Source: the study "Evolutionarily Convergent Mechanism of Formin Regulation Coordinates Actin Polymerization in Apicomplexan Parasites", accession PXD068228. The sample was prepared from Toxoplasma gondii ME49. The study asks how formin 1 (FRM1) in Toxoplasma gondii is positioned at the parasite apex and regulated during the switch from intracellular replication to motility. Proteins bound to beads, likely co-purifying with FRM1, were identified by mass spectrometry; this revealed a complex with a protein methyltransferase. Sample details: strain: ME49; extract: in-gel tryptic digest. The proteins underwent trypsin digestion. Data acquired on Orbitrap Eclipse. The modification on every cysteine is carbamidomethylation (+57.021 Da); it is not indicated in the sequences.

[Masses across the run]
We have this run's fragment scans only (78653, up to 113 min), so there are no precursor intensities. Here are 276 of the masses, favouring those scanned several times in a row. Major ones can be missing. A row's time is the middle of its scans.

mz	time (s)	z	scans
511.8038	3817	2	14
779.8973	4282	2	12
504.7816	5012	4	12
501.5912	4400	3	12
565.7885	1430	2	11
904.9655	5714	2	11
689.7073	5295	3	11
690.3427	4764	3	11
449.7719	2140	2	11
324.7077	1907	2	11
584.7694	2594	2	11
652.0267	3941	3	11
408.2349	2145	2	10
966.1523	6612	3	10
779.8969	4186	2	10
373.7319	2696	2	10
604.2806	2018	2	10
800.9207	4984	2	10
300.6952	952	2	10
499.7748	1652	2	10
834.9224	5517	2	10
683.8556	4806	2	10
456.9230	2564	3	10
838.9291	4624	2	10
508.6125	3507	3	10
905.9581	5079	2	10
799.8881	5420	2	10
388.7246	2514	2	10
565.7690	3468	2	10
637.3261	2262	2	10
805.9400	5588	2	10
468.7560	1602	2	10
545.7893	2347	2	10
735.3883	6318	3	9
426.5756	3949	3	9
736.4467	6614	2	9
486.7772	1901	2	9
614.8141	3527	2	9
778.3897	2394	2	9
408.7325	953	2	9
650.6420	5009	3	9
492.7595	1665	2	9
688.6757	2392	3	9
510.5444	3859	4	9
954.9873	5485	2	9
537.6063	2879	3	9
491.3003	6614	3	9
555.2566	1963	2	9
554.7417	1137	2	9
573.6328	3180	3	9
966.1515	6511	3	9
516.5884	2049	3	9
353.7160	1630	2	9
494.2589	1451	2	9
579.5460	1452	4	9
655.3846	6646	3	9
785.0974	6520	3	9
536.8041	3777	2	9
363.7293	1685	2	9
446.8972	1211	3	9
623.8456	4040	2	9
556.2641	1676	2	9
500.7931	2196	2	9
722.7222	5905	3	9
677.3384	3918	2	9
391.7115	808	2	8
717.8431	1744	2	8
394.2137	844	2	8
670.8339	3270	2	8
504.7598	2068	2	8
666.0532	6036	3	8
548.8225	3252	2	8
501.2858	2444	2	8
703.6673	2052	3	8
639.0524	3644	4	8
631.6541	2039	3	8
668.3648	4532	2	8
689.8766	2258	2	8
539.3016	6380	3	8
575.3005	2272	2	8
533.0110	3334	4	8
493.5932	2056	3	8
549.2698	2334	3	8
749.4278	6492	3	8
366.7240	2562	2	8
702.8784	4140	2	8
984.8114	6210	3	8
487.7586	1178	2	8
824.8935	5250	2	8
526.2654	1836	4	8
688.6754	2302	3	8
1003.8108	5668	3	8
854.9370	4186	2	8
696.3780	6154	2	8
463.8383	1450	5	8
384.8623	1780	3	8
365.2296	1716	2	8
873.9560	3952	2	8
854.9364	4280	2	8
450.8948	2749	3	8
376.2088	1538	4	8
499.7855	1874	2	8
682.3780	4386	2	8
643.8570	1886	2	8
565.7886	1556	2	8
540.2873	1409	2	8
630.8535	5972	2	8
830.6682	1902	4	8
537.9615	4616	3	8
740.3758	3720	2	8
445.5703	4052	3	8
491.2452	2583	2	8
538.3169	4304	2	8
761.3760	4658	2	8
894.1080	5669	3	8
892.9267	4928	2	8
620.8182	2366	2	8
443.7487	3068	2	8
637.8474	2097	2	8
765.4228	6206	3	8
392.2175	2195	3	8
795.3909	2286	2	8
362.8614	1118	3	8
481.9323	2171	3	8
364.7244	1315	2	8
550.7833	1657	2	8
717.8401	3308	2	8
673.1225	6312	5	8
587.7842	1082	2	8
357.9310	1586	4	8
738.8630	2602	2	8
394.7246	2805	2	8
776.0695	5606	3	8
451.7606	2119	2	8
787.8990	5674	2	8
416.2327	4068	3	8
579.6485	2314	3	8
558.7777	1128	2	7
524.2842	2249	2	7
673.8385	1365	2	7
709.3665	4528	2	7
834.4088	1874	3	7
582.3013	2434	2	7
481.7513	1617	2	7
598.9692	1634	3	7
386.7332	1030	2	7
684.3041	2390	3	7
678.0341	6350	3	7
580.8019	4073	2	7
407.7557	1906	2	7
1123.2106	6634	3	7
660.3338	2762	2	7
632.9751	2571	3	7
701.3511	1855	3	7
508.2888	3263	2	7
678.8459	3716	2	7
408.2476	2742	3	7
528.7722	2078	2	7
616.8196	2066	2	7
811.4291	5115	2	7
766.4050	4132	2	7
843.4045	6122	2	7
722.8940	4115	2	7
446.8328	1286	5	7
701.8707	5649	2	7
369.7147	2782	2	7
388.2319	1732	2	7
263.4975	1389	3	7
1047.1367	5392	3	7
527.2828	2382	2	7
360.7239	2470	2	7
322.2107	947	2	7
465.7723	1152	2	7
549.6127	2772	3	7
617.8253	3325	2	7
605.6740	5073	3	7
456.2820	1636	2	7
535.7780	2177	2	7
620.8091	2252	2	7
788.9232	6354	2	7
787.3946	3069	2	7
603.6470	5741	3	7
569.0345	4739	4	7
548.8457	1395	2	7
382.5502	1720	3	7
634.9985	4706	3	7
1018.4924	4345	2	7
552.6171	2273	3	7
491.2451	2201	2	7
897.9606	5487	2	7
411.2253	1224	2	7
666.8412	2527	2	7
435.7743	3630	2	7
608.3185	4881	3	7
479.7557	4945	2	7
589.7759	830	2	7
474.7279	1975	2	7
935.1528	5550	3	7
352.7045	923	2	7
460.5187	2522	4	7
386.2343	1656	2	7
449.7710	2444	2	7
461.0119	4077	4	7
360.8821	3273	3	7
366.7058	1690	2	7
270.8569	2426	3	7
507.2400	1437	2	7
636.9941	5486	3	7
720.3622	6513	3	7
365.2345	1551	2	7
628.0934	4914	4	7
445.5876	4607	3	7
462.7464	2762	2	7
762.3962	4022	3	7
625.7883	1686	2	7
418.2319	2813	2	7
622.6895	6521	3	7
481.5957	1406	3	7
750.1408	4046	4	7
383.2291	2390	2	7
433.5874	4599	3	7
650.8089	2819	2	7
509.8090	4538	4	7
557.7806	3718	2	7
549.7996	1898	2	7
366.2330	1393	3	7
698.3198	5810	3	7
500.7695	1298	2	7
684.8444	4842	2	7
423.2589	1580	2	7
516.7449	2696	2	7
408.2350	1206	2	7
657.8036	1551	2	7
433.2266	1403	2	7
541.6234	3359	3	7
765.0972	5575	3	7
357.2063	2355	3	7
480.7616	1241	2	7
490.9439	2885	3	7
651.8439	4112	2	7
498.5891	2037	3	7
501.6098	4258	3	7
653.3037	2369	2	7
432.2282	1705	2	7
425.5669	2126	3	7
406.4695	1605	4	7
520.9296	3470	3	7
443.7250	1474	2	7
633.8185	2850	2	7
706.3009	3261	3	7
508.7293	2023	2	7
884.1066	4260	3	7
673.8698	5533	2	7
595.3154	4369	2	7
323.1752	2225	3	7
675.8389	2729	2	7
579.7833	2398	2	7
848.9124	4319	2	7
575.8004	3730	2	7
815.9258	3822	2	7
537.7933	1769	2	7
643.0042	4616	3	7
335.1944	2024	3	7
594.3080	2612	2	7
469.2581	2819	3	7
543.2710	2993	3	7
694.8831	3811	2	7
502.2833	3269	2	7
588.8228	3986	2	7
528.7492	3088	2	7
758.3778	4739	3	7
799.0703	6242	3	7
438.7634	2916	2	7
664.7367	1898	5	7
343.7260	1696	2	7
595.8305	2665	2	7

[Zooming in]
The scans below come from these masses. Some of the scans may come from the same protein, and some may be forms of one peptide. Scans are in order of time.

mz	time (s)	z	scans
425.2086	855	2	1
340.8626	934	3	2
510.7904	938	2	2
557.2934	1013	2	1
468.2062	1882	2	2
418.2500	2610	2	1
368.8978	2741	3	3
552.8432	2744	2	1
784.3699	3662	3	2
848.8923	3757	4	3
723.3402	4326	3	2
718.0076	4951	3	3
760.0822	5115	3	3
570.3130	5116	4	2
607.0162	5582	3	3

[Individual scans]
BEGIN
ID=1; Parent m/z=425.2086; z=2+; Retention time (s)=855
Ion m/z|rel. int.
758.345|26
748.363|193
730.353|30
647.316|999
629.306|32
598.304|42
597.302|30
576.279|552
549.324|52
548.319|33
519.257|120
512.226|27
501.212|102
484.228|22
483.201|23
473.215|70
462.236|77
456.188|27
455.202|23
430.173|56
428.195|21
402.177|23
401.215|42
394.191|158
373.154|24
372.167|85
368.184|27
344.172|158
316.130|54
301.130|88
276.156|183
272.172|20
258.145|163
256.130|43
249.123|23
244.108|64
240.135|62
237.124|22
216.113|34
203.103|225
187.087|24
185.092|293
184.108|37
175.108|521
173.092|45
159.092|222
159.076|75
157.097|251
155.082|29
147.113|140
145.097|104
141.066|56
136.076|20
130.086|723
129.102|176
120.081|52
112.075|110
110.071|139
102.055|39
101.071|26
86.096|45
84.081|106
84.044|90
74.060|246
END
Interpreted peaks: 147.11: y_1 +K, 276.16: y_2 +E, 462.24: y_3 +W, 519.26: y_4 +G, 576.28: y_5 +G, 647.32: y_6 +A, 748.36: y_7 +T, 203.10: b_2 +TT, 129.10: y_1-H2O, 130.09: y_1-NH3, 258.15: y_2-H2O, 629.31: y_6-H2O, 730.35: y_7-H2O, 185.09: b_2-H2O, 256.13: b_3-H2O, 74.06: a_1, 175.11: a_2, 145.10: internal-TA-CO, 155.08: internal-TA-H2O, 173.09: internal-TA, 216.11: internal-GW-CO, 244.11: internal-GW, 301.13: internal-GGW, 316.13: internal-WE, 372.17: internal-AGGW, 373.15: internal-GWE, 430.17: internal-GGWE, 84.04: Imm-E-H2O, 84.08: Imm-K-NH3, 102.06: Imm-E, 159.09: Imm-W
Candidates:
  TTAGGWEK, probability 0.99

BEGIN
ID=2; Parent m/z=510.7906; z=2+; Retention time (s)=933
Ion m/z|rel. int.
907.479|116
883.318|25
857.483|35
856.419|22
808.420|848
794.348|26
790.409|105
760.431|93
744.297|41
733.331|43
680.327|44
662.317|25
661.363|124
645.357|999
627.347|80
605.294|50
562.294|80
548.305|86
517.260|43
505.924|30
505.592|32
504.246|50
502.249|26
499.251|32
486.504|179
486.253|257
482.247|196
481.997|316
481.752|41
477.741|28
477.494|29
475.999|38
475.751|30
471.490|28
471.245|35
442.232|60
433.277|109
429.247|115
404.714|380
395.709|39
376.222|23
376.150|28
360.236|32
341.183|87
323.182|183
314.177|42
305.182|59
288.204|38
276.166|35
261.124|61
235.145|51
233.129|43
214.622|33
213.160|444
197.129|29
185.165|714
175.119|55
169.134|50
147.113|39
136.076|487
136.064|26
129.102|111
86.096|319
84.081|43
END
Interpreted peaks: 147.11: y_1 +K, 305.18: y_3 +TG, 433.28: y_4 +K, 548.31: y_5 +D, 645.36: y_6 +P, 323.18: y_6++, 808.42: y_7 +Y, 404.71: y_7++, 213.16: b_2 +LV, 376.22: b_3 +Y, 129.10: y_1-H2O, 627.35: y_6-H2O, 314.18: y_6-H2O++, 790.41: y_7-H2O, 395.71: y_7-H2O++, 185.17: a_2, 233.13: internal-YP-CO, 261.12: internal-YP, 341.18: internal-PDK, 376.15: internal-YPD, 442.23: internal-PDKT, 499.25: internal-PDKTG, 504.25: internal-YPDK, 84.08: Imm-K-NH3, 86.10: Imm-L/I, 136.08: Imm-Y
Candidates:
  LVYPDKTGK, probability 0.99

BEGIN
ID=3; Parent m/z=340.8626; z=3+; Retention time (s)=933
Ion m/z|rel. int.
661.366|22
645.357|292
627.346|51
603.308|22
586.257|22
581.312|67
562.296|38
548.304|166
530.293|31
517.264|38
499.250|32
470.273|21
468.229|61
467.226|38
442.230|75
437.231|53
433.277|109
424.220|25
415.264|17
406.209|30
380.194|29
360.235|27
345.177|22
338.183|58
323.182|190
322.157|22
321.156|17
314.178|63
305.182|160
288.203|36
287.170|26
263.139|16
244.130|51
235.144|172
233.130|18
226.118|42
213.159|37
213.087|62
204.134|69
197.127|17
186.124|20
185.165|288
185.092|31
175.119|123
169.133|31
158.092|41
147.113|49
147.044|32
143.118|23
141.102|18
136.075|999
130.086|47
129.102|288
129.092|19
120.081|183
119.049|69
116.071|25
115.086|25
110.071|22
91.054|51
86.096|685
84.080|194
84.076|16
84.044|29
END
The same neutral mass as scan 2, in a different charge state and at about the same time. Shared peaks include scan 2's b_2, y_1, y_3, y_4, y_5, y_6 and y_6++.
Interpreted peaks: 147.11: y_1 +K, 204.13: y_2 +G, 305.18: y_3 +T, 433.28: y_4 +K, 548.30: y_5 +D, 645.36: y_6 +P, 323.18: y_6++, 213.16: b_2 +LV, 129.10: y_1-H2O, 130.09: y_1-NH3, 186.12: y_2-H2O, 287.17: y_3-H2O, 415.26: y_4-H2O, 530.29: y_5-H2O, 627.35: y_6-H2O, 314.18: y_6-H2O++, 185.17: a_2, 185.09: internal-PD-CO, 213.09: internal-PD, 235.14: internal-VY-CO, 244.13: internal-DK, 263.14: internal-VY, 345.18: internal-DKT, 442.23: internal-PDKT, 499.25: internal-PDKTG, 84.08: Imm-K-NH3, 86.10: Imm-L/I, 136.08: Imm-Y
Candidates:
  LVYPDKTGK, probability 0.99

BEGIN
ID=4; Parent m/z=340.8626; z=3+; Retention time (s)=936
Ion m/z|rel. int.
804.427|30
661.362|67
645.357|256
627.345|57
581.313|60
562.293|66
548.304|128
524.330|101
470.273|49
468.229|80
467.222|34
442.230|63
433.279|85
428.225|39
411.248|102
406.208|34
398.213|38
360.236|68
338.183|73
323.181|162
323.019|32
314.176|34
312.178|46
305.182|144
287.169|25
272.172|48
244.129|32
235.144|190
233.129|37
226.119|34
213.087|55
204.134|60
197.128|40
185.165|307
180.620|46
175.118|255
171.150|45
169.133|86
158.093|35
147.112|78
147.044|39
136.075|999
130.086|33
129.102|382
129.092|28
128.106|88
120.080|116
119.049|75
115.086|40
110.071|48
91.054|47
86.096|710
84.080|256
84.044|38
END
The same precursor as scan 3 and at about the same time. The peaks in common include scan 3's y_1, y_2, y_3, y_4, y_5, y_6 and y_6++.
Interpreted peaks: 147.11: y_1 +K, 204.13: y_2 +G, 305.18: y_3 +T, 433.28: y_4 +K, 548.30: y_5 +D, 645.36: y_6 +P, 323.18: y_6++, 129.10: y_1-H2O, 130.09: y_1-NH3, 287.17: y_3-H2O, 627.35: y_6-H2O, 314.18: y_6-H2O++, 185.17: a_2, 213.09: internal-PD, 244.13: internal-DK, 442.23: internal-PDKT, 84.08: Imm-K-NH3, 86.10: Imm-L/I, 136.08: Imm-Y
Candidates:
  LVYPDKTGK, probability 0.99

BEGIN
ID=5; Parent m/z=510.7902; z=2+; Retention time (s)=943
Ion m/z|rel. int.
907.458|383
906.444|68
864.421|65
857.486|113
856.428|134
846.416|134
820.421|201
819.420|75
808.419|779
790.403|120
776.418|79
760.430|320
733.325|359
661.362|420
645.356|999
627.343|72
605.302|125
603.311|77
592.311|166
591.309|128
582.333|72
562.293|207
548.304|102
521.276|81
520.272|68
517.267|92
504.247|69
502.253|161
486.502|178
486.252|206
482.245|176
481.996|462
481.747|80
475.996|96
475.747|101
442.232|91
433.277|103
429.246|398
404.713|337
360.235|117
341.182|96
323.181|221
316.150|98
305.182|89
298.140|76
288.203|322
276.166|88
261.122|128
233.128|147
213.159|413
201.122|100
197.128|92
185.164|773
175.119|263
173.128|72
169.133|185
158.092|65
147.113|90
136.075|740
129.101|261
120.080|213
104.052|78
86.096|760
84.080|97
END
Same neutral mass as scan 3, at another charge and at about the same time. Recurring here: scan 3's b_2, y_1, y_3, y_4, y_5, y_6 and y_6++.
Interpreted peaks: 147.11: y_1 +K, 305.18: y_3 +TG, 433.28: y_4 +K, 548.30: y_5 +D, 645.36: y_6 +P, 323.18: y_6++, 808.42: y_7 +Y, 404.71: y_7++, 213.16: b_2 +LV, 129.10: y_1-H2O, 627.34: y_6-H2O, 790.40: y_7-H2O, 185.16: a_2, 233.13: internal-YP-CO, 261.12: internal-YP, 341.18: internal-PDK, 442.23: internal-PDKT, 504.25: internal-YPDK, 84.08: Imm-K-NH3, 86.10: Imm-L/I, 136.08: Imm-Y
Candidates:
  LVYPDKTGK, probability 0.99
Likely also present: ISDIAGSTQK (2+, m/z 510.27): 201.12: b_2, 316.15: b_3, 520.27: y_5, 591.31: y_6, 819.42: y_8

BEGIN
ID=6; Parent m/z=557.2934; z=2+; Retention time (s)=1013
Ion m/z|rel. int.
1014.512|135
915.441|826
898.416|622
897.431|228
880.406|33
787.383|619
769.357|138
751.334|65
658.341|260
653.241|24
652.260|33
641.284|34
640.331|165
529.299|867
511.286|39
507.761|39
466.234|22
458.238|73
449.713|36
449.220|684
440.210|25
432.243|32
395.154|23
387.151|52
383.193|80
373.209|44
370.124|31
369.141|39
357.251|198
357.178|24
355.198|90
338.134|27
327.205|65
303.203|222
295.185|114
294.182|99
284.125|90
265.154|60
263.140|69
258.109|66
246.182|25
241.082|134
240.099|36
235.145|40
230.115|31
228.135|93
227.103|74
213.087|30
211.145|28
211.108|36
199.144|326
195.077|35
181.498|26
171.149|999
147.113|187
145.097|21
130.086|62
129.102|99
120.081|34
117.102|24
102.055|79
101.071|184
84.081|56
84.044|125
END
Interpreted peaks: 147.11: y_1 +K, 246.18: y_2 +V, 303.20: y_3 +G, 432.24: y_4 +E, 529.30: y_5 +P, 265.15: y_5++, 658.34: y_6 +E, 787.38: y_7 +E, 915.44: y_8 +Q, 1014.51: y_9 +V, 507.76: y_9++, 199.14: b_2 +VV, 327.21: b_3 +Q, 129.10: y_1-H2O, 130.09: y_1-NH3, 511.29: y_5-H2O, 640.33: y_6-H2O, 897.43: y_8-H2O, 898.42: y_8-NH3, 449.22: y_8-H2O++, 449.71: y_8-NH3++, 171.15: a_2, 227.10: internal-EP, 228.14: internal-VQ, 230.12: internal-QE-CO, 240.10: internal-QE-H2O, 258.11: internal-QE, 284.13: internal-PEG, 357.18: internal-VQE, 369.14: internal-QEE-H2O, 383.19: internal-PEGV, 387.15: internal-QEE, 84.04: Imm-E-H2O, 84.08: Imm-K-NH3, 101.07: Imm-Q, 102.06: Imm-E
Candidates:
  VVQEEPEGVK, probability 0.99

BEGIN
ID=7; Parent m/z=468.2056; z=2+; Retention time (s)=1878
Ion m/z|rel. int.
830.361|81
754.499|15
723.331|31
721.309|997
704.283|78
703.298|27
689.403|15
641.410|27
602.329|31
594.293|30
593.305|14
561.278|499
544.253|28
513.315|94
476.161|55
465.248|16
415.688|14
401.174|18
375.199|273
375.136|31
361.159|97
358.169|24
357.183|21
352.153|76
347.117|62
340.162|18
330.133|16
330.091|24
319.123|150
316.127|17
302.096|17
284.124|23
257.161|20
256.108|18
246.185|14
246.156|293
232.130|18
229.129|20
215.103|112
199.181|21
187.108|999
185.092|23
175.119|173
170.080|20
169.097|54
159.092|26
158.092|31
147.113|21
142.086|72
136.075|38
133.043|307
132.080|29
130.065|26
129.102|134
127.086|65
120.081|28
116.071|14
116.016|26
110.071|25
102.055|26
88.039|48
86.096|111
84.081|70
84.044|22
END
Interpreted peaks: 175.12: y_1 +R, 246.16: y_2 +A, 375.20: y_3 +E, 561.28: y_4 +W, 721.31: y_5 +C, 361.16: y_5++, 215.10: b_2 +DV, 375.14: b_3 +C, 158.09: y_1-NH3, 229.13: y_2-NH3, 358.17: y_3-NH3, 544.25: y_4-NH3, 703.30: y_5-H2O, 704.28: y_5-NH3, 352.15: y_5-H2O++, 88.04: a_1, 187.11: a_2, 316.13: internal-WE, 319.12: internal-CW-CO, 347.12: internal-CW, 476.16: internal-CWE, 84.04: Imm-E-H2O, 102.06: Imm-E, 133.04: Imm-C(cam), 159.09: Imm-W
Candidates:
  DVCWEAR, probability 0.99

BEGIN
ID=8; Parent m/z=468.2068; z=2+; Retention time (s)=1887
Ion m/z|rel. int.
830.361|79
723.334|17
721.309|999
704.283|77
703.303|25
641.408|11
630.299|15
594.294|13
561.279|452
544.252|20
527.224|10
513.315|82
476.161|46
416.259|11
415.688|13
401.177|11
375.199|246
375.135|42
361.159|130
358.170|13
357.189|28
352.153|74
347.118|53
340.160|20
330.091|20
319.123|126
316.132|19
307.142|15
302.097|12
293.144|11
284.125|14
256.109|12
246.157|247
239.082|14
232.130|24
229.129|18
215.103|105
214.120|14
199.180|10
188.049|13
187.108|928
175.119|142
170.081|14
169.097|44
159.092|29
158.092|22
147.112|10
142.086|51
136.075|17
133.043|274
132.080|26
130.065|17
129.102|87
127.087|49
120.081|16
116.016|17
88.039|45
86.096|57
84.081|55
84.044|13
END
The same precursor as scan 7 and at about the same time. The peaks in common include scan 7's b_2, b_3, y_1, y_2, y_3, y_4, y_5 and y_5++.
Interpreted peaks: 175.12: y_1 +R, 246.16: y_2 +A, 375.20: y_3 +E, 561.28: y_4 +W, 721.31: y_5 +C, 361.16: y_5++, 215.10: b_2 +DV, 375.14: b_3 +C, 158.09: y_1-NH3, 229.13: y_2-NH3, 357.19: y_3-H2O, 358.17: y_3-NH3, 544.25: y_4-NH3, 703.30: y_5-H2O, 704.28: y_5-NH3, 352.15: y_5-H2O++, 88.04: a_1, 187.11: a_2, 316.13: internal-WE, 319.12: internal-CW-CO, 347.12: internal-CW, 476.16: internal-CWE, 84.04: Imm-E-H2O, 133.04: Imm-C(cam), 159.09: Imm-W
Candidates:
  DVCWEAR, probability 0.99

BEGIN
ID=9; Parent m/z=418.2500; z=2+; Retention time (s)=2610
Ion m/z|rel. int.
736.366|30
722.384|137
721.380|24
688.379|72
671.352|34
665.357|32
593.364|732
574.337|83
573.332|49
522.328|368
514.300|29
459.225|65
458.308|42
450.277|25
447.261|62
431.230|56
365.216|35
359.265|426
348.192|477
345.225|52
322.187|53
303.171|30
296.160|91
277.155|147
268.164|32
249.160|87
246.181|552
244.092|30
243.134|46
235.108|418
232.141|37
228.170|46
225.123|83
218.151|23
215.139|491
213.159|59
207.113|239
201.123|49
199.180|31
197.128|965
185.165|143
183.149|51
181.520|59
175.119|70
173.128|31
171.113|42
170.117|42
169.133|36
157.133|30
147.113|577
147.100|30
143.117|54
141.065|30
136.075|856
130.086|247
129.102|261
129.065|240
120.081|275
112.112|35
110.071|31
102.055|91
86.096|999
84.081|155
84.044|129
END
Interpreted peaks: 147.11: y_1 +K, 246.18: y_2 +V, 359.27: y_3 +L, 522.33: y_4 +Y, 593.36: y_5 +A, 243.13: b_2 +EI, 129.10: y_1-H2O, 130.09: y_1-NH3, 228.17: y_2-H2O, 225.12: b_2-H2O, 296.16: b_3-H2O, 459.23: b_4-H2O, 102.06: a_1, 215.14: a_2, 185.17: internal-LV-CO, 207.11: internal-AY-CO, 213.16: internal-LV, 235.11: internal-AY, 249.16: internal-YL-CO, 277.16: internal-YL, 348.19: internal-IAY, 447.26: internal-AYLV, 84.04: Imm-E-H2O, 84.08: Imm-K-NH3, 86.10: Imm-L/I, 136.08: Imm-Y
Candidates:
  EIAYLVK, probability 0.90

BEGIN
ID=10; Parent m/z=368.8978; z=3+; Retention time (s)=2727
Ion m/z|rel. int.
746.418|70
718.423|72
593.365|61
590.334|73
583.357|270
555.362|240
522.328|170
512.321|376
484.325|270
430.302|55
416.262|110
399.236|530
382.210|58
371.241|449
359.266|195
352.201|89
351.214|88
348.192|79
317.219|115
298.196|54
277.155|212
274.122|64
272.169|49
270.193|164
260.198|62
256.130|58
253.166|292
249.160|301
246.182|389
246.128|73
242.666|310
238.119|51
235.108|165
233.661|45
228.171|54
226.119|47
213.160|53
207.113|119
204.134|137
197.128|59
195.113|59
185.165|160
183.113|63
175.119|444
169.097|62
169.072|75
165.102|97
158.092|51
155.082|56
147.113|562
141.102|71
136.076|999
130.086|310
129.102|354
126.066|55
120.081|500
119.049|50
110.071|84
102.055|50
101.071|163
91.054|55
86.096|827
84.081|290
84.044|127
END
Against scan 9, this peptide measures about 269.19 Da heavier. Shared peaks include scan 9's y_1, y_2, y_3, y_4 and y_5. Moved by the same mass: scan 9's b_2 to 512.32 (b_4 here).
Interpreted peaks: 147.11: y_1 +K, 246.18: y_2 +V, 359.27: y_3 +L, 522.33: y_4 +Y, 593.37: y_5 +A, 270.19: b_2 +LR, 399.24: b_3 +E, 512.32: b_4 +I, 583.36: b_5 +A, 746.42: b_6 +Y, 129.10: y_1-H2O, 130.09: y_1-NH3, 228.17: y_2-H2O, 253.17: b_2-NH3, 382.21: b_3-NH3, 371.24: a_3, 484.33: a_4, 555.36: a_5, 718.42: a_6, 185.17: internal-LV-CO, 207.11: internal-AY-CO, 213.16: internal-LV, 235.11: internal-AY, 249.16: internal-YL-CO, 277.16: internal-YL, 348.19: internal-IAY, 84.04: Imm-E-H2O, 84.08: Imm-K-NH3, 86.10: Imm-L/I, 102.06: Imm-E, 136.08: Imm-Y
Candidates:
  LREIAYLVK, probability 0.99

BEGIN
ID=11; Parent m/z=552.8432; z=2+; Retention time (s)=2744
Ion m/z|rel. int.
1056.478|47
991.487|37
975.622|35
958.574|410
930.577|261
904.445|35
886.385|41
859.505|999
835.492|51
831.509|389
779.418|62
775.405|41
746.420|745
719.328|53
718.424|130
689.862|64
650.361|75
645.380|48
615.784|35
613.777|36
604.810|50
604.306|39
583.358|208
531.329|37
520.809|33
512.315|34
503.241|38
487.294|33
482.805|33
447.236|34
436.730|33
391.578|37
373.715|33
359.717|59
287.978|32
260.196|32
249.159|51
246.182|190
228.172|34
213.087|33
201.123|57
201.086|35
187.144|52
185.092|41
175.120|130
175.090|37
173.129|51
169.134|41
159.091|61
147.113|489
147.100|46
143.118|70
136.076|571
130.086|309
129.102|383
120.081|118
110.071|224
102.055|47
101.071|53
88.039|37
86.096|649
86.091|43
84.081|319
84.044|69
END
Same neutral mass as scan 10, at another charge and at about the same time. Shared peaks include scan 10's b_4, b_5, b_6, y_1 and y_2.
Interpreted peaks: 147.11: y_1 +K, 246.18: y_2 +V, 835.49: y_7, 512.32: b_4, 583.36: b_5 +A, 746.42: b_6 +Y, 373.72: b_6++, 859.51: b_7 +L, 958.57: b_8 +V, 129.10: y_1-H2O, 130.09: y_1-NH3, 228.17: y_2-H2O, 487.29: y_8-H2O++, 718.42: a_6, 831.51: a_7, 930.58: a_8, 84.04: Imm-E-H2O, 84.08: Imm-K-NH3, 86.10: Imm-L/I, 102.06: Imm-E, 136.08: Imm-Y
Candidates:
  LREIAYLVK, probability 0.99

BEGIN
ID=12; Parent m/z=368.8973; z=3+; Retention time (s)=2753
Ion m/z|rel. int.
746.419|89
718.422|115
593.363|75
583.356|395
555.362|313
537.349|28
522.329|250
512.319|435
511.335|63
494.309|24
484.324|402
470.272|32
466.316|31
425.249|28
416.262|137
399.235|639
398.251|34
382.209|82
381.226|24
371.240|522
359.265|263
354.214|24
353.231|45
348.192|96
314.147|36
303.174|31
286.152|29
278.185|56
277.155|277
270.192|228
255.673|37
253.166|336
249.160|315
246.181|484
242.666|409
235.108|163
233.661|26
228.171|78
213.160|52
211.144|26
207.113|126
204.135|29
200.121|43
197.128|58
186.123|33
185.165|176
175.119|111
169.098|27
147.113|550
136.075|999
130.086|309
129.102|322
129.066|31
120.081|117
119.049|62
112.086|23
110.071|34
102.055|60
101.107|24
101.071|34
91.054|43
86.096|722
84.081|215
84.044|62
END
The same precursor as scan 10 and at about the same time. Recurring here: that scan's b_4, b_5, b_6, y_1, y_2, y_3, y_4 and y_5.
Interpreted peaks: 147.11: y_1 +K, 246.18: y_2 +V, 359.27: y_3 +L, 522.33: y_4 +Y, 593.36: y_5 +A, 270.19: b_2 +LR, 399.24: b_3 +E, 200.12: b_3++, 512.32: b_4 +I, 583.36: b_5 +A, 746.42: b_6 +Y, 129.10: y_1-H2O, 130.09: y_1-NH3, 228.17: y_2-H2O, 253.17: b_2-NH3, 381.23: b_3-H2O, 382.21: b_3-NH3, 494.31: b_4-H2O, 371.24: a_3, 484.32: a_4, 555.36: a_5, 718.42: a_6, 185.17: internal-LV-CO, 207.11: internal-AY-CO, 213.16: internal-LV, 235.11: internal-AY, 249.16: internal-YL-CO, 277.16: internal-YL, 286.15: internal-RE, 348.19: internal-IAY, 470.27: internal-REIA, 84.04: Imm-E-H2O, 84.08: Imm-K-NH3, 86.10: Imm-L/I, 101.11: Imm-K, 102.06: Imm-E, 112.09: Imm-R-NH3, 136.08: Imm-Y
Candidates:
  LREIAYLVK, probability 0.99

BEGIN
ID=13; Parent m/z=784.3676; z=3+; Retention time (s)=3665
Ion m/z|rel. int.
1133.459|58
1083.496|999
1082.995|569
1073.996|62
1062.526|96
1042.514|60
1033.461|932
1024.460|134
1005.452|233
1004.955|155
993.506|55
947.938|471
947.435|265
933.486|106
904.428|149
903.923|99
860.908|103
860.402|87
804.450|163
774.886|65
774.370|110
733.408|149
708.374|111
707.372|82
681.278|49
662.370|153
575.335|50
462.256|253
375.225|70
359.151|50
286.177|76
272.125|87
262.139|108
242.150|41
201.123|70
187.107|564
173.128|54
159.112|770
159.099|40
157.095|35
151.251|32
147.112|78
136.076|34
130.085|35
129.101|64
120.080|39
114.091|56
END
Interpreted peaks: 147.11: y_1 +K, 262.14: y_2 +D, 375.23: y_3 +L, 462.26: y_4 +S, 575.34: y_5 +I, 662.37: y_6 +S, 733.41: y_7 +A, 804.45: y_8 +A, 933.49: y_9 +E, 1062.53: y_10 +E, 774.37: y_14++, 860.40: y_16++ +GD, 903.92: y_17++ +S, 947.44: y_18++ +S, 1004.96: y_19++ +D, 1033.46: y_20++ +G, 1083.00: y_21++ +V, 187.11: b_2 +SV, 286.18: b_3 +V, 129.10: y_1-H2O, 130.09: y_1-NH3, 1024.46: y_20-H2O++, 1074.00: y_21-H2O++, 159.11: a_2, 157.10: internal-VG, 173.13: internal-SI-CO, 201.12: internal-SI, 272.13: internal-VGD, 860.91: y_16++ isotope, 904.43: y_17++ isotope, 947.94: y_18++ isotope, 1005.45: y_19++ isotope, 1083.50: y_21++ isotope
Candidates:
  SVVGDSSGDREAEEEAASISLDK, probability 0.99

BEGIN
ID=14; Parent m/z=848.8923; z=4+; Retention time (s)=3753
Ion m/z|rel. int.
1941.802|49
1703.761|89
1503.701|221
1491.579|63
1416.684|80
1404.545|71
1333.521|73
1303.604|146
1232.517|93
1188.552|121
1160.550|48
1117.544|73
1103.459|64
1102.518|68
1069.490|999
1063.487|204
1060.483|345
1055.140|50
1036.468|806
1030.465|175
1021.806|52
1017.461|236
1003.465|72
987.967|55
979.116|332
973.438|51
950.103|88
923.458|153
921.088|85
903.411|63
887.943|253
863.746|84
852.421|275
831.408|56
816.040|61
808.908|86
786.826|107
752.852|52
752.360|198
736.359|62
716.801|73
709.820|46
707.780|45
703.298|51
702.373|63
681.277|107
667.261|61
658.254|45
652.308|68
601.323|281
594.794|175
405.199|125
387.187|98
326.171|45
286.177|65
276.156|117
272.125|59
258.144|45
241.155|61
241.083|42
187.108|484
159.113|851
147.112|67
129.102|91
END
Relative to scan 13, this peptide measures about 1041.46 Da heavier. Shared peaks include that scan's b_2, b_3 and y_1. Moved by the same mass: scan 13's y_2 to 1303.60 (y_12 here), y_3 to 1416.68 (y_13 here), y_4 to 1503.70 (y_14 here).
Interpreted peaks: 147.11: y_1 +K, 276.16: y_2 +E, 405.20: y_3 +E, 601.32: y_5 +PV, 702.37: y_6 +T, 831.41: y_7 +E, 1003.47: y_9 +GD, 1060.48: y_10 +G, 594.79: y_11++ +K, 1303.60: y_12 +D, 652.31: y_12++, 1416.68: y_13 +L, 1503.70: y_14 +S, 752.36: y_14++, 808.91: y_15++ +I, 852.42: y_16++ +S, 887.94: y_17++ +A, 923.46: y_18++ +A, 987.97: y_19++ +E, 863.75: y_24+++, 921.09: y_26+++ +GD, 950.10: y_27+++ +S, 979.12: y_28+++ +S, 1017.46: y_29+++ +D, 1036.47: y_30+++ +G, 1069.49: y_31+++ +V, 1102.52: y_32+++ +V, 187.11: b_2 +SV, 286.18: b_3 +V, 129.10: y_1-H2O, 258.14: y_2-H2O, 387.19: y_3-H2O, 159.11: a_2, 272.13: internal-VGD, 326.17: internal-PVE
Candidates:
  SVVGDSSGDREAEEEAASISLDKGGDETPVEEK, probability 0.99

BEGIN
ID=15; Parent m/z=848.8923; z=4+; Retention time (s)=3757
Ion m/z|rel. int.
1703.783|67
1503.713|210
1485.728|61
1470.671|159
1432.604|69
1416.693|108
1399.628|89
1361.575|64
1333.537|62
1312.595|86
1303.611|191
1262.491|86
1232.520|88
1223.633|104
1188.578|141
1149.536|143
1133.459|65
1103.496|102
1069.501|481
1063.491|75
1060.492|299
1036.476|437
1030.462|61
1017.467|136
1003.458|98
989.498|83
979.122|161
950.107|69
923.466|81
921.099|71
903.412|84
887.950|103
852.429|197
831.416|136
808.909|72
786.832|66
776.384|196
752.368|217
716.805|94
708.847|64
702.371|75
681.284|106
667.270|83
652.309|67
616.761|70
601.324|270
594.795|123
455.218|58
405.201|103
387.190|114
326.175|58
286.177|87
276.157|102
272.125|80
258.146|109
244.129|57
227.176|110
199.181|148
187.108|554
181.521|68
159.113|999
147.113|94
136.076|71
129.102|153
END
The same precursor as scan 14 and at about the same time. The peaks in common include that scan's y_17++, y_18++, y_26+++, y_27+++, y_28+++, y_29+++, y_30+++ and y_31+++.
Interpreted peaks: 147.11: y_1 +K, 276.16: y_2 +E, 405.20: y_3 +E, 601.32: y_5 +PV, 702.37: y_6 +T, 831.42: y_7 +E, 1003.46: y_9 +GD, 1060.49: y_10 +G, 1188.58: y_11 +K, 594.80: y_11++, 1303.61: y_12 +D, 652.31: y_12++, 1416.69: y_13 +L, 708.85: y_13++, 1503.71: y_14 +S, 752.37: y_14++, 808.91: y_15++ +I, 852.43: y_16++ +S, 887.95: y_17++ +A, 923.47: y_18++ +A, 921.10: y_26+++, 950.11: y_27+++ +S, 979.12: y_28+++ +S, 1017.47: y_29+++ +D, 1036.48: y_30+++ +G, 1069.50: y_31+++ +V, 187.11: b_2 +SV, 286.18: b_3 +V, 129.10: y_1-H2O, 258.15: y_2-H2O, 387.19: y_3-H2O, 244.13: y_4-NH3++, 1485.73: y_14-H2O, 159.11: a_2, 272.13: internal-VGD, 326.18: internal-PVE, 455.22: internal-PVEE
Candidates:
  SVVGDSSGDREAEEEAASISLDKGGDETPVEEK, probability 0.99

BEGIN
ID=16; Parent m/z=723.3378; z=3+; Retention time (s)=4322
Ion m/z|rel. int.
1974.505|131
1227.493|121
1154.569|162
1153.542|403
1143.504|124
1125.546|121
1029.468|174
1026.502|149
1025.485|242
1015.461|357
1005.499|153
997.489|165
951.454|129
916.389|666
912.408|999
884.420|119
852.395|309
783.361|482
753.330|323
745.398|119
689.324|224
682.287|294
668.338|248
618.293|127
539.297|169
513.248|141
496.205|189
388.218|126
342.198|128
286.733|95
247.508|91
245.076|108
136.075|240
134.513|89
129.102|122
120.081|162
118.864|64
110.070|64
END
Interpreted peaks: 496.21: y_4, 682.29: y_5 +W, 753.33: y_6 +A, 916.39: y_7 +Y, 1015.46: y_8 +V, 1143.50: y_9 +Q, 539.30: b_5, 668.34: b_6 +E, 783.36: b_7 +D, 912.41: b_8 +E, 1025.49: b_9 +L, 513.25: b_9++, 1153.54: b_10 +Q, 129.10: y_1-H2O, 689.32: y_6-CH4SO, 852.40: y_7-CH4SO, 951.45: y_8-CH4SO, 618.29: b_11-NH3++, 997.49: a_9, 245.08: internal-ED, 136.08: Imm-Y
Candidates:
  GREPVEDELQVYAWM[+15.9949]DSK, probability 0.99

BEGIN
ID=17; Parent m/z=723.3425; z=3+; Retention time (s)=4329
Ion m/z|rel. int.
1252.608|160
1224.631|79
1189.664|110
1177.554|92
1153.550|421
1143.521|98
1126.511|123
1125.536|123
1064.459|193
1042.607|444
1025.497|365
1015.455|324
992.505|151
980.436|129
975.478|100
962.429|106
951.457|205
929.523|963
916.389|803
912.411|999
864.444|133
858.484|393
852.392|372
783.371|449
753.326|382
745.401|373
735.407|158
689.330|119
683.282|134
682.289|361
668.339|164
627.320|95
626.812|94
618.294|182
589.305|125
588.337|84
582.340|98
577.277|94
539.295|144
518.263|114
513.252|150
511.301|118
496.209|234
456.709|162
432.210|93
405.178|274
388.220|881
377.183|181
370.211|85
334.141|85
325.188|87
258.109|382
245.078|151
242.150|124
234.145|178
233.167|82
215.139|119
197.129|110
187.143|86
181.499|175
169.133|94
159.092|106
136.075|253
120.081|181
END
Same precursor as scan 16 and at about the same time. Recurring here: scan 16's b_9++, b_10, y_4, y_5, y_6, y_7, y_8 and y_9.
Interpreted peaks: 234.15: y_2 +SK, 496.21: y_4 +M[+15.9949]D, 682.29: y_5 +W, 753.33: y_6 +A, 916.39: y_7 +Y, 1015.46: y_8 +V, 1143.52: y_9 +Q, 539.30: b_5, 668.34: b_6 +E, 783.37: b_7 +D, 912.41: b_8 +E, 456.71: b_8++, 1025.50: b_9 +L, 513.25: b_9++, 1153.55: b_10 +Q, 577.28: b_10++, 1252.61: b_11 +V, 626.81: b_11++, 432.21: y_4-CH4SO, 689.33: y_6-CH4SO, 852.39: y_7-CH4SO, 951.46: y_8-CH4SO, 618.29: b_11-NH3++, 1224.63: a_11, 169.13: internal-PV-CO, 197.13: internal-PV, 242.15: internal-LQ, 245.08: internal-ED, 136.08: Imm-Y, 159.09: Imm-W, 627.32: b_11++ isotope
Candidates:
  GREPVEDELQVYAWM[+15.9949]DSK, probability 0.90
Likely also present: ADAFIALYANHLK (2+, m/z 723.89): 258.11: b_3, 405.18: b_4, 511.30: y_4, 518.26: b_5, 582.34: y_5, 745.40: y_6, 858.48: y_7, 929.52: y_8, 1042.61: y_9

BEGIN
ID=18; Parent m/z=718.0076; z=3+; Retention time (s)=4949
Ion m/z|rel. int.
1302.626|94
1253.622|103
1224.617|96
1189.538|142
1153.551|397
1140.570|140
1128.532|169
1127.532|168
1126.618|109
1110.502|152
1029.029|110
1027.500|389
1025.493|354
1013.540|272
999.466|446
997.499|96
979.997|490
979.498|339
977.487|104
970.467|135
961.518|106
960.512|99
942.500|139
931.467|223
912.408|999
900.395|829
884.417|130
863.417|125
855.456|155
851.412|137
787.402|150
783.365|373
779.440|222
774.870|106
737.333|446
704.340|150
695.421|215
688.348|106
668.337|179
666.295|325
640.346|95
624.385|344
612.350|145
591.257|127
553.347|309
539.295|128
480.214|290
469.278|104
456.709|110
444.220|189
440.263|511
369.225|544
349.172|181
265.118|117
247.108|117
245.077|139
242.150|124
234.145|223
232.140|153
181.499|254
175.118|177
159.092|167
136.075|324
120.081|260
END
Relative to scan 16, this peptide measures about 15.99 Da lighter. Shared peaks include scan 16's b_5, b_6, b_7, b_8, b_9 and b_10. Moved by the same mass: scan 16's y_4 to 480.21, y_5 to 666.30, y_6 to 737.33, y_7 to 900.40, y_8 to 999.47.
Interpreted peaks: 234.15: y_2 +SK, 349.17: y_3 +D, 480.21: y_4 +M, 666.30: y_5 +W, 737.33: y_6 +A, 900.40: y_7 +Y, 999.47: y_8 +V, 1127.53: y_9 +Q, 539.30: b_5, 668.34: b_6 +E, 783.37: b_7 +D, 912.41: b_8 +E, 456.71: b_8++, 1025.49: b_9 +L, 1153.55: b_10 +Q, 1110.50: y_9-NH3, 640.35: a_6, 884.42: a_8, 997.50: a_9, 242.15: internal-LQ, 245.08: internal-ED, 136.08: Imm-Y, 159.09: Imm-W, 1128.53: y_9 isotope
Candidates:
  GREPVEDELQVYAWMDSK, probability 0.99
Likely also present: LLNQPNVYALGDCAAIAPPR (3+, m/z 718.38): 175.12: y_1, 369.23: y_3, 440.26: y_4, 469.28: b_4, 553.35: y_5, 624.39: y_6, 695.42: y_7, 779.44: b_7, 855.46: y_8, 1013.54: b_9, 1027.50: y_10

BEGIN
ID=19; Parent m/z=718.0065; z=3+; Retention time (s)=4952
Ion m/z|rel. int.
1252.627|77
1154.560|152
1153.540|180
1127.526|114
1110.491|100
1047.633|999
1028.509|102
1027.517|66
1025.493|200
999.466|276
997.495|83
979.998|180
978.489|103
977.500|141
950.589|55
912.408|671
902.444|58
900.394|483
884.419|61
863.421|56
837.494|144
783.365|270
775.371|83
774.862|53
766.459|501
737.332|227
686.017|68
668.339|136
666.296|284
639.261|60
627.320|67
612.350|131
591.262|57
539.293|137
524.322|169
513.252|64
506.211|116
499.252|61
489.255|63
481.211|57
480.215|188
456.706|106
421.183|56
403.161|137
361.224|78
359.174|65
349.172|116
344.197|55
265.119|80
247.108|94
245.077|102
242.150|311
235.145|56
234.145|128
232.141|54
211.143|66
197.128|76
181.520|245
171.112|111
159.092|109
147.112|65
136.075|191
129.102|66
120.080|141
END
The same precursor as scan 18 and at about the same time. The peaks in common include scan 18's y_2, y_3, y_4, y_5, y_6, y_7, y_8 and y_9.
Interpreted peaks: 147.11: y_1 +K, 234.15: y_2 +S, 349.17: y_3 +D, 480.22: y_4 +M, 666.30: y_5 +W, 737.33: y_6 +A, 900.39: y_7 +Y, 999.47: y_8 +V, 1127.53: y_9 +Q, 539.29: b_5, 668.34: b_6 +E, 783.37: b_7 +D, 912.41: b_8 +E, 456.71: b_8++, 1025.49: b_9 +L, 513.25: b_9++, 1153.54: b_10 +Q, 1252.63: b_11 +V, 129.10: y_1-H2O, 1110.49: y_9-NH3, 884.42: a_8, 997.50: a_9, 197.13: internal-PV, 245.08: internal-ED, 136.08: Imm-Y, 159.09: Imm-W
Candidates:
  GREPVEDELQVYAWMDSK, probability 0.99
Likely also present: VAAFPLAPGVQPLR (2+, m/z 718.43): 171.11: b_2, 242.15: b_3, 766.46: y_7, 837.49: y_8, 1047.63: y_10

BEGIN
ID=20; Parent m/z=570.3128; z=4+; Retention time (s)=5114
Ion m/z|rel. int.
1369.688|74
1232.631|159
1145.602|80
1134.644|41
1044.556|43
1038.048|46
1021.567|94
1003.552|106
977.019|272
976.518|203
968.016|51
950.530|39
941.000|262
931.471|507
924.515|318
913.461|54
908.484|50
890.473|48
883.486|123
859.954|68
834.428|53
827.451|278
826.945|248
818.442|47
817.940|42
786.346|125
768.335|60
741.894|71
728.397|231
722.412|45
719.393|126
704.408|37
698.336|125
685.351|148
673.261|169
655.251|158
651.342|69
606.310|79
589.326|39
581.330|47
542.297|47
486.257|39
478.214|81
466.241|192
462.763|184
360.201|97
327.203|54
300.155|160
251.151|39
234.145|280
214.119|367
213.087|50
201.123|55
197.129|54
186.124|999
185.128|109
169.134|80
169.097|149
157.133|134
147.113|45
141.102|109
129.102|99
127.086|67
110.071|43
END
Interpreted peaks: 147.11: y_1 +K, 234.15: y_2 +S, 478.21: y_4 +ED, 606.31: y_5 +K, 719.39: y_6 +L, 360.20: y_6++, 834.43: y_7 +D, 931.47: y_8 +P, 466.24: y_8++, 1044.56: y_9 +I, 1145.60: y_10 +T, 1232.63: y_11 +S, 1369.69: y_12 +H, 685.35: y_12++, 741.89: y_13++ +L, 826.95: y_15++ +GL, 883.49: y_16++ +I, 589.33: y_16+++, 941.00: y_17++ +D, 976.52: y_18++ +A, 651.34: y_18+++, 214.12: b_2 +NV, 327.20: b_3 +I, 129.10: y_1-H2O, 913.46: y_8-H2O, 817.94: y_15-H2O++, 968.02: y_18-NH3++, 186.12: a_2, 157.13: internal-IA-CO, 185.13: internal-IA, 213.09: internal-PD, 251.15: internal-LH, 300.16: internal-IAD, 486.26: internal-DLKE, 698.34: internal-PDLKED, 110.07: Imm-H, 818.44: y_15-H2O++ isotope, 827.45: y_15++ isotope, 977.02: y_18++ isotope
Candidates:
  NVIADIGLLHSTIPDLKEDSK, probability 0.99
Likely also present: HM[+15.9949]TGETLPVFSSFLK (3+, m/z 570.62): 581.33: y_5, 673.26: b_6, 728.40: y_6, 786.35: b_7, 924.52: y_8

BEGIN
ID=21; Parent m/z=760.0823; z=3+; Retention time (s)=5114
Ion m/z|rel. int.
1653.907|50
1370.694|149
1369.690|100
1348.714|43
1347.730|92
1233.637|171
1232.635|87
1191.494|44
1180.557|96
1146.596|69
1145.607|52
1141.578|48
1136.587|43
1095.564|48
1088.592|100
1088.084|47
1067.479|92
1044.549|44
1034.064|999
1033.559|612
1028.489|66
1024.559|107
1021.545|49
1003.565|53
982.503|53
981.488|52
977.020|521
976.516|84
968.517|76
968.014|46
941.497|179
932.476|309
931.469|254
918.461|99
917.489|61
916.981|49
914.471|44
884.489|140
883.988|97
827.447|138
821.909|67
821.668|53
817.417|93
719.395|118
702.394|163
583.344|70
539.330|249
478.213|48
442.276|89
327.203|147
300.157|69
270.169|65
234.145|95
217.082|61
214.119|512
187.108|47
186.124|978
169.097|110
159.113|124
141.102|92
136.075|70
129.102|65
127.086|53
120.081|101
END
Same neutral mass as scan 20, at another charge and at about the same time. The peaks in common include that scan's y_4, y_6, y_8, y_9, y_10, y_11, y_12 and y_18++.
Interpreted peaks: 234.15: y_2 +SK, 478.21: y_4 +ED, 719.40: y_6 +LK, 931.47: y_8 +PD, 1044.55: y_9 +I, 1145.61: y_10 +T, 1232.64: y_11 +S, 1369.69: y_12 +H, 976.52: y_18++, 214.12: b_2 +NV, 327.20: b_3 +I, 129.10: y_1-H2O, 932.48: y_17-NH3++, 968.01: y_18-NH3++, 1024.56: y_19-NH3++, 186.12: a_2, 300.16: internal-IAD, 968.52: y_18-NH3++ isotope, 1370.69: y_12 isotope
Candidates:
  NVIADIGLLHSTIPDLKEDSK, probability 0.99

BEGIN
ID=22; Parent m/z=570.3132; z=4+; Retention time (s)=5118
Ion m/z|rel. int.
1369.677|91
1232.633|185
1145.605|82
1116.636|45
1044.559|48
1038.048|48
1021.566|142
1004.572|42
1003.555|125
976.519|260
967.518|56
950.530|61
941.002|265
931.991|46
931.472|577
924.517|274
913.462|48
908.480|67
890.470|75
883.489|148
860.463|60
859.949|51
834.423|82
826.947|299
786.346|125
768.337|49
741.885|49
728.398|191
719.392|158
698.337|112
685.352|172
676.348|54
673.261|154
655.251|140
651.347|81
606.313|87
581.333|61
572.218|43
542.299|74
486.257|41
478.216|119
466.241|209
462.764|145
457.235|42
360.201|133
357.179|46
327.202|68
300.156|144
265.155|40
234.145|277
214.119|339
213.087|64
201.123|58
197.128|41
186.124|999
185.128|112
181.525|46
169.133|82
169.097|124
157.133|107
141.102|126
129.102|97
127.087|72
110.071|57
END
The same neutral mass as scan 21, at another charge and at about the same time. Recurring here: scan 21's y_2, y_4, y_6, y_8, y_9, y_10, y_11 and y_18++.
Interpreted peaks: 234.15: y_2 +SK, 478.22: y_4 +ED, 606.31: y_5 +K, 719.39: y_6 +L, 360.20: y_6++, 834.42: y_7 +D, 931.47: y_8 +P, 466.24: y_8++, 1044.56: y_9 +I, 1145.61: y_10 +T, 1232.63: y_11 +S, 685.35: y_12++ +H, 457.24: y_12+++, 826.95: y_15++ +GLL, 883.49: y_16++ +I, 941.00: y_17++ +D, 976.52: y_18++ +A, 651.35: y_18+++, 214.12: b_2 +NV, 327.20: b_3 +I, 129.10: y_1-H2O, 913.46: y_8-H2O, 676.35: y_12-H2O++, 931.99: y_17-H2O++, 967.52: y_18-H2O++, 186.12: a_2, 157.13: internal-IA-CO, 185.13: internal-IA, 213.09: internal-PD, 300.16: internal-IAD, 357.18: internal-ADIG, 486.26: internal-DLKE, 698.34: internal-PDLKED, 110.07: Imm-H
Candidates:
  NVIADIGLLHSTIPDLKEDSK, probability 0.99
Likely also present: HM[+15.9949]TGETLPVFSSFLK (3+, m/z 570.62): 572.22: b_5, 581.33: y_5, 673.26: b_6, 728.40: y_6, 786.35: b_7, 924.52: y_8

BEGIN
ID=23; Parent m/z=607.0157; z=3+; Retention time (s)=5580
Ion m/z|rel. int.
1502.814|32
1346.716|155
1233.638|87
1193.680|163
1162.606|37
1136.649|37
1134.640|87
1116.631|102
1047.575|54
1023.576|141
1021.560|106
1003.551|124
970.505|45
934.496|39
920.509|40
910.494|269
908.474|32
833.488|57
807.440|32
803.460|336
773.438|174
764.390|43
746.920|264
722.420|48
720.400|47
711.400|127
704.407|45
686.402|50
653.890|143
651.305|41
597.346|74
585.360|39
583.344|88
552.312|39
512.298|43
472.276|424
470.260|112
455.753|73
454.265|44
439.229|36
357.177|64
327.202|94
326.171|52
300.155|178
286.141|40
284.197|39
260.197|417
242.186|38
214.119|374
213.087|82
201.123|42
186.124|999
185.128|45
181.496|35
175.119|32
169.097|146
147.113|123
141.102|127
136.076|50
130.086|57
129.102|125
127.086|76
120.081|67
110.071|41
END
Against scan 20, this peptide measures about 459.20 Da lighter. Recurring here: scan 20's b_2, b_3 and y_1. Shifted by that mass: that scan's y_6 to 260.20 (y_2 here), y_8 to 472.28 (y_4 here), y_9 to 585.36 (y_5 here), y_10 to 686.40 (y_6 here), y_11 to 773.44 (y_7 here).
Interpreted peaks: 147.11: y_1 +K, 260.20: y_2 +L, 472.28: y_4 +PD, 585.36: y_5 +I, 686.40: y_6 +T, 773.44: y_7 +S, 910.49: y_8 +H, 455.75: y_8++, 1023.58: y_9 +L, 512.30: y_9++, 1136.65: y_10 +L, 1193.68: y_11 +G, 597.35: y_11++, 653.89: y_12++ +I, 711.40: y_13++ +D, 746.92: y_14++ +A, 803.46: y_15++ +I, 214.12: b_2 +NV, 327.20: b_3 +I, 129.10: y_1-H2O, 130.09: y_1-NH3, 242.19: y_2-H2O, 454.27: y_4-H2O, 186.12: a_2, 185.13: internal-IA, 213.09: internal-PD, 284.20: internal-VIA, 286.14: internal-DIG, 300.16: internal-IAD, 326.17: internal-IPD, 357.18: internal-ADIG, 439.23: internal-LHST, 110.07: Imm-H
Candidates:
  NVIADIGLLHSTIPDLK, probability 0.99

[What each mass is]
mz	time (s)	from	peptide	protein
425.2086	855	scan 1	TTAGGWEK	SAP18
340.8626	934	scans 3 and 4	LVYPDKTGK	SAP18
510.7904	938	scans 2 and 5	LVYPDKTGK	SAP18
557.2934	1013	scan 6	VVQEEPEGVK	SAP18
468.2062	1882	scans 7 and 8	DVCWEAR	SAP18
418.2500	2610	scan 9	EIAYLVK	SAP18
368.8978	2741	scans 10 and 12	LREIAYLVK	SAP18
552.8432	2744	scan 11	LREIAYLVK	SAP18
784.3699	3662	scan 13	SVVGDSSGDREAEEEAASISLDK	SAP18
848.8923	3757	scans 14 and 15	SVVGDSSGDREAEEEAASISLDKGGDETPVEEK	SAP18
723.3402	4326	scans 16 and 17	GREPVEDELQVYAWM[+15.9949]DSK	SAP18
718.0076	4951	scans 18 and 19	GREPVEDELQVYAWMDSK	SAP18
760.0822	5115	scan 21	NVIADIGLLHSTIPDLKEDSK	SAP18
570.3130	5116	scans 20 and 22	NVIADIGLLHSTIPDLKEDSK	SAP18
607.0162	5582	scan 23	NVIADIGLLHSTIPDLK	SAP18

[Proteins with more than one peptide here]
- Scans 1, 2, 3, 4, 5, 6, 7, 8, 9, 10, 11, 12, 13, 14, 15, 16, 17, 18, 19, 20, 21, 22 and 23: 11 peptides of Sin3-associated polypeptide SAP18 (SAP18, S8F3I3). These scans cover residues 517-550, 560-589 and 626-676 of its 868 residues.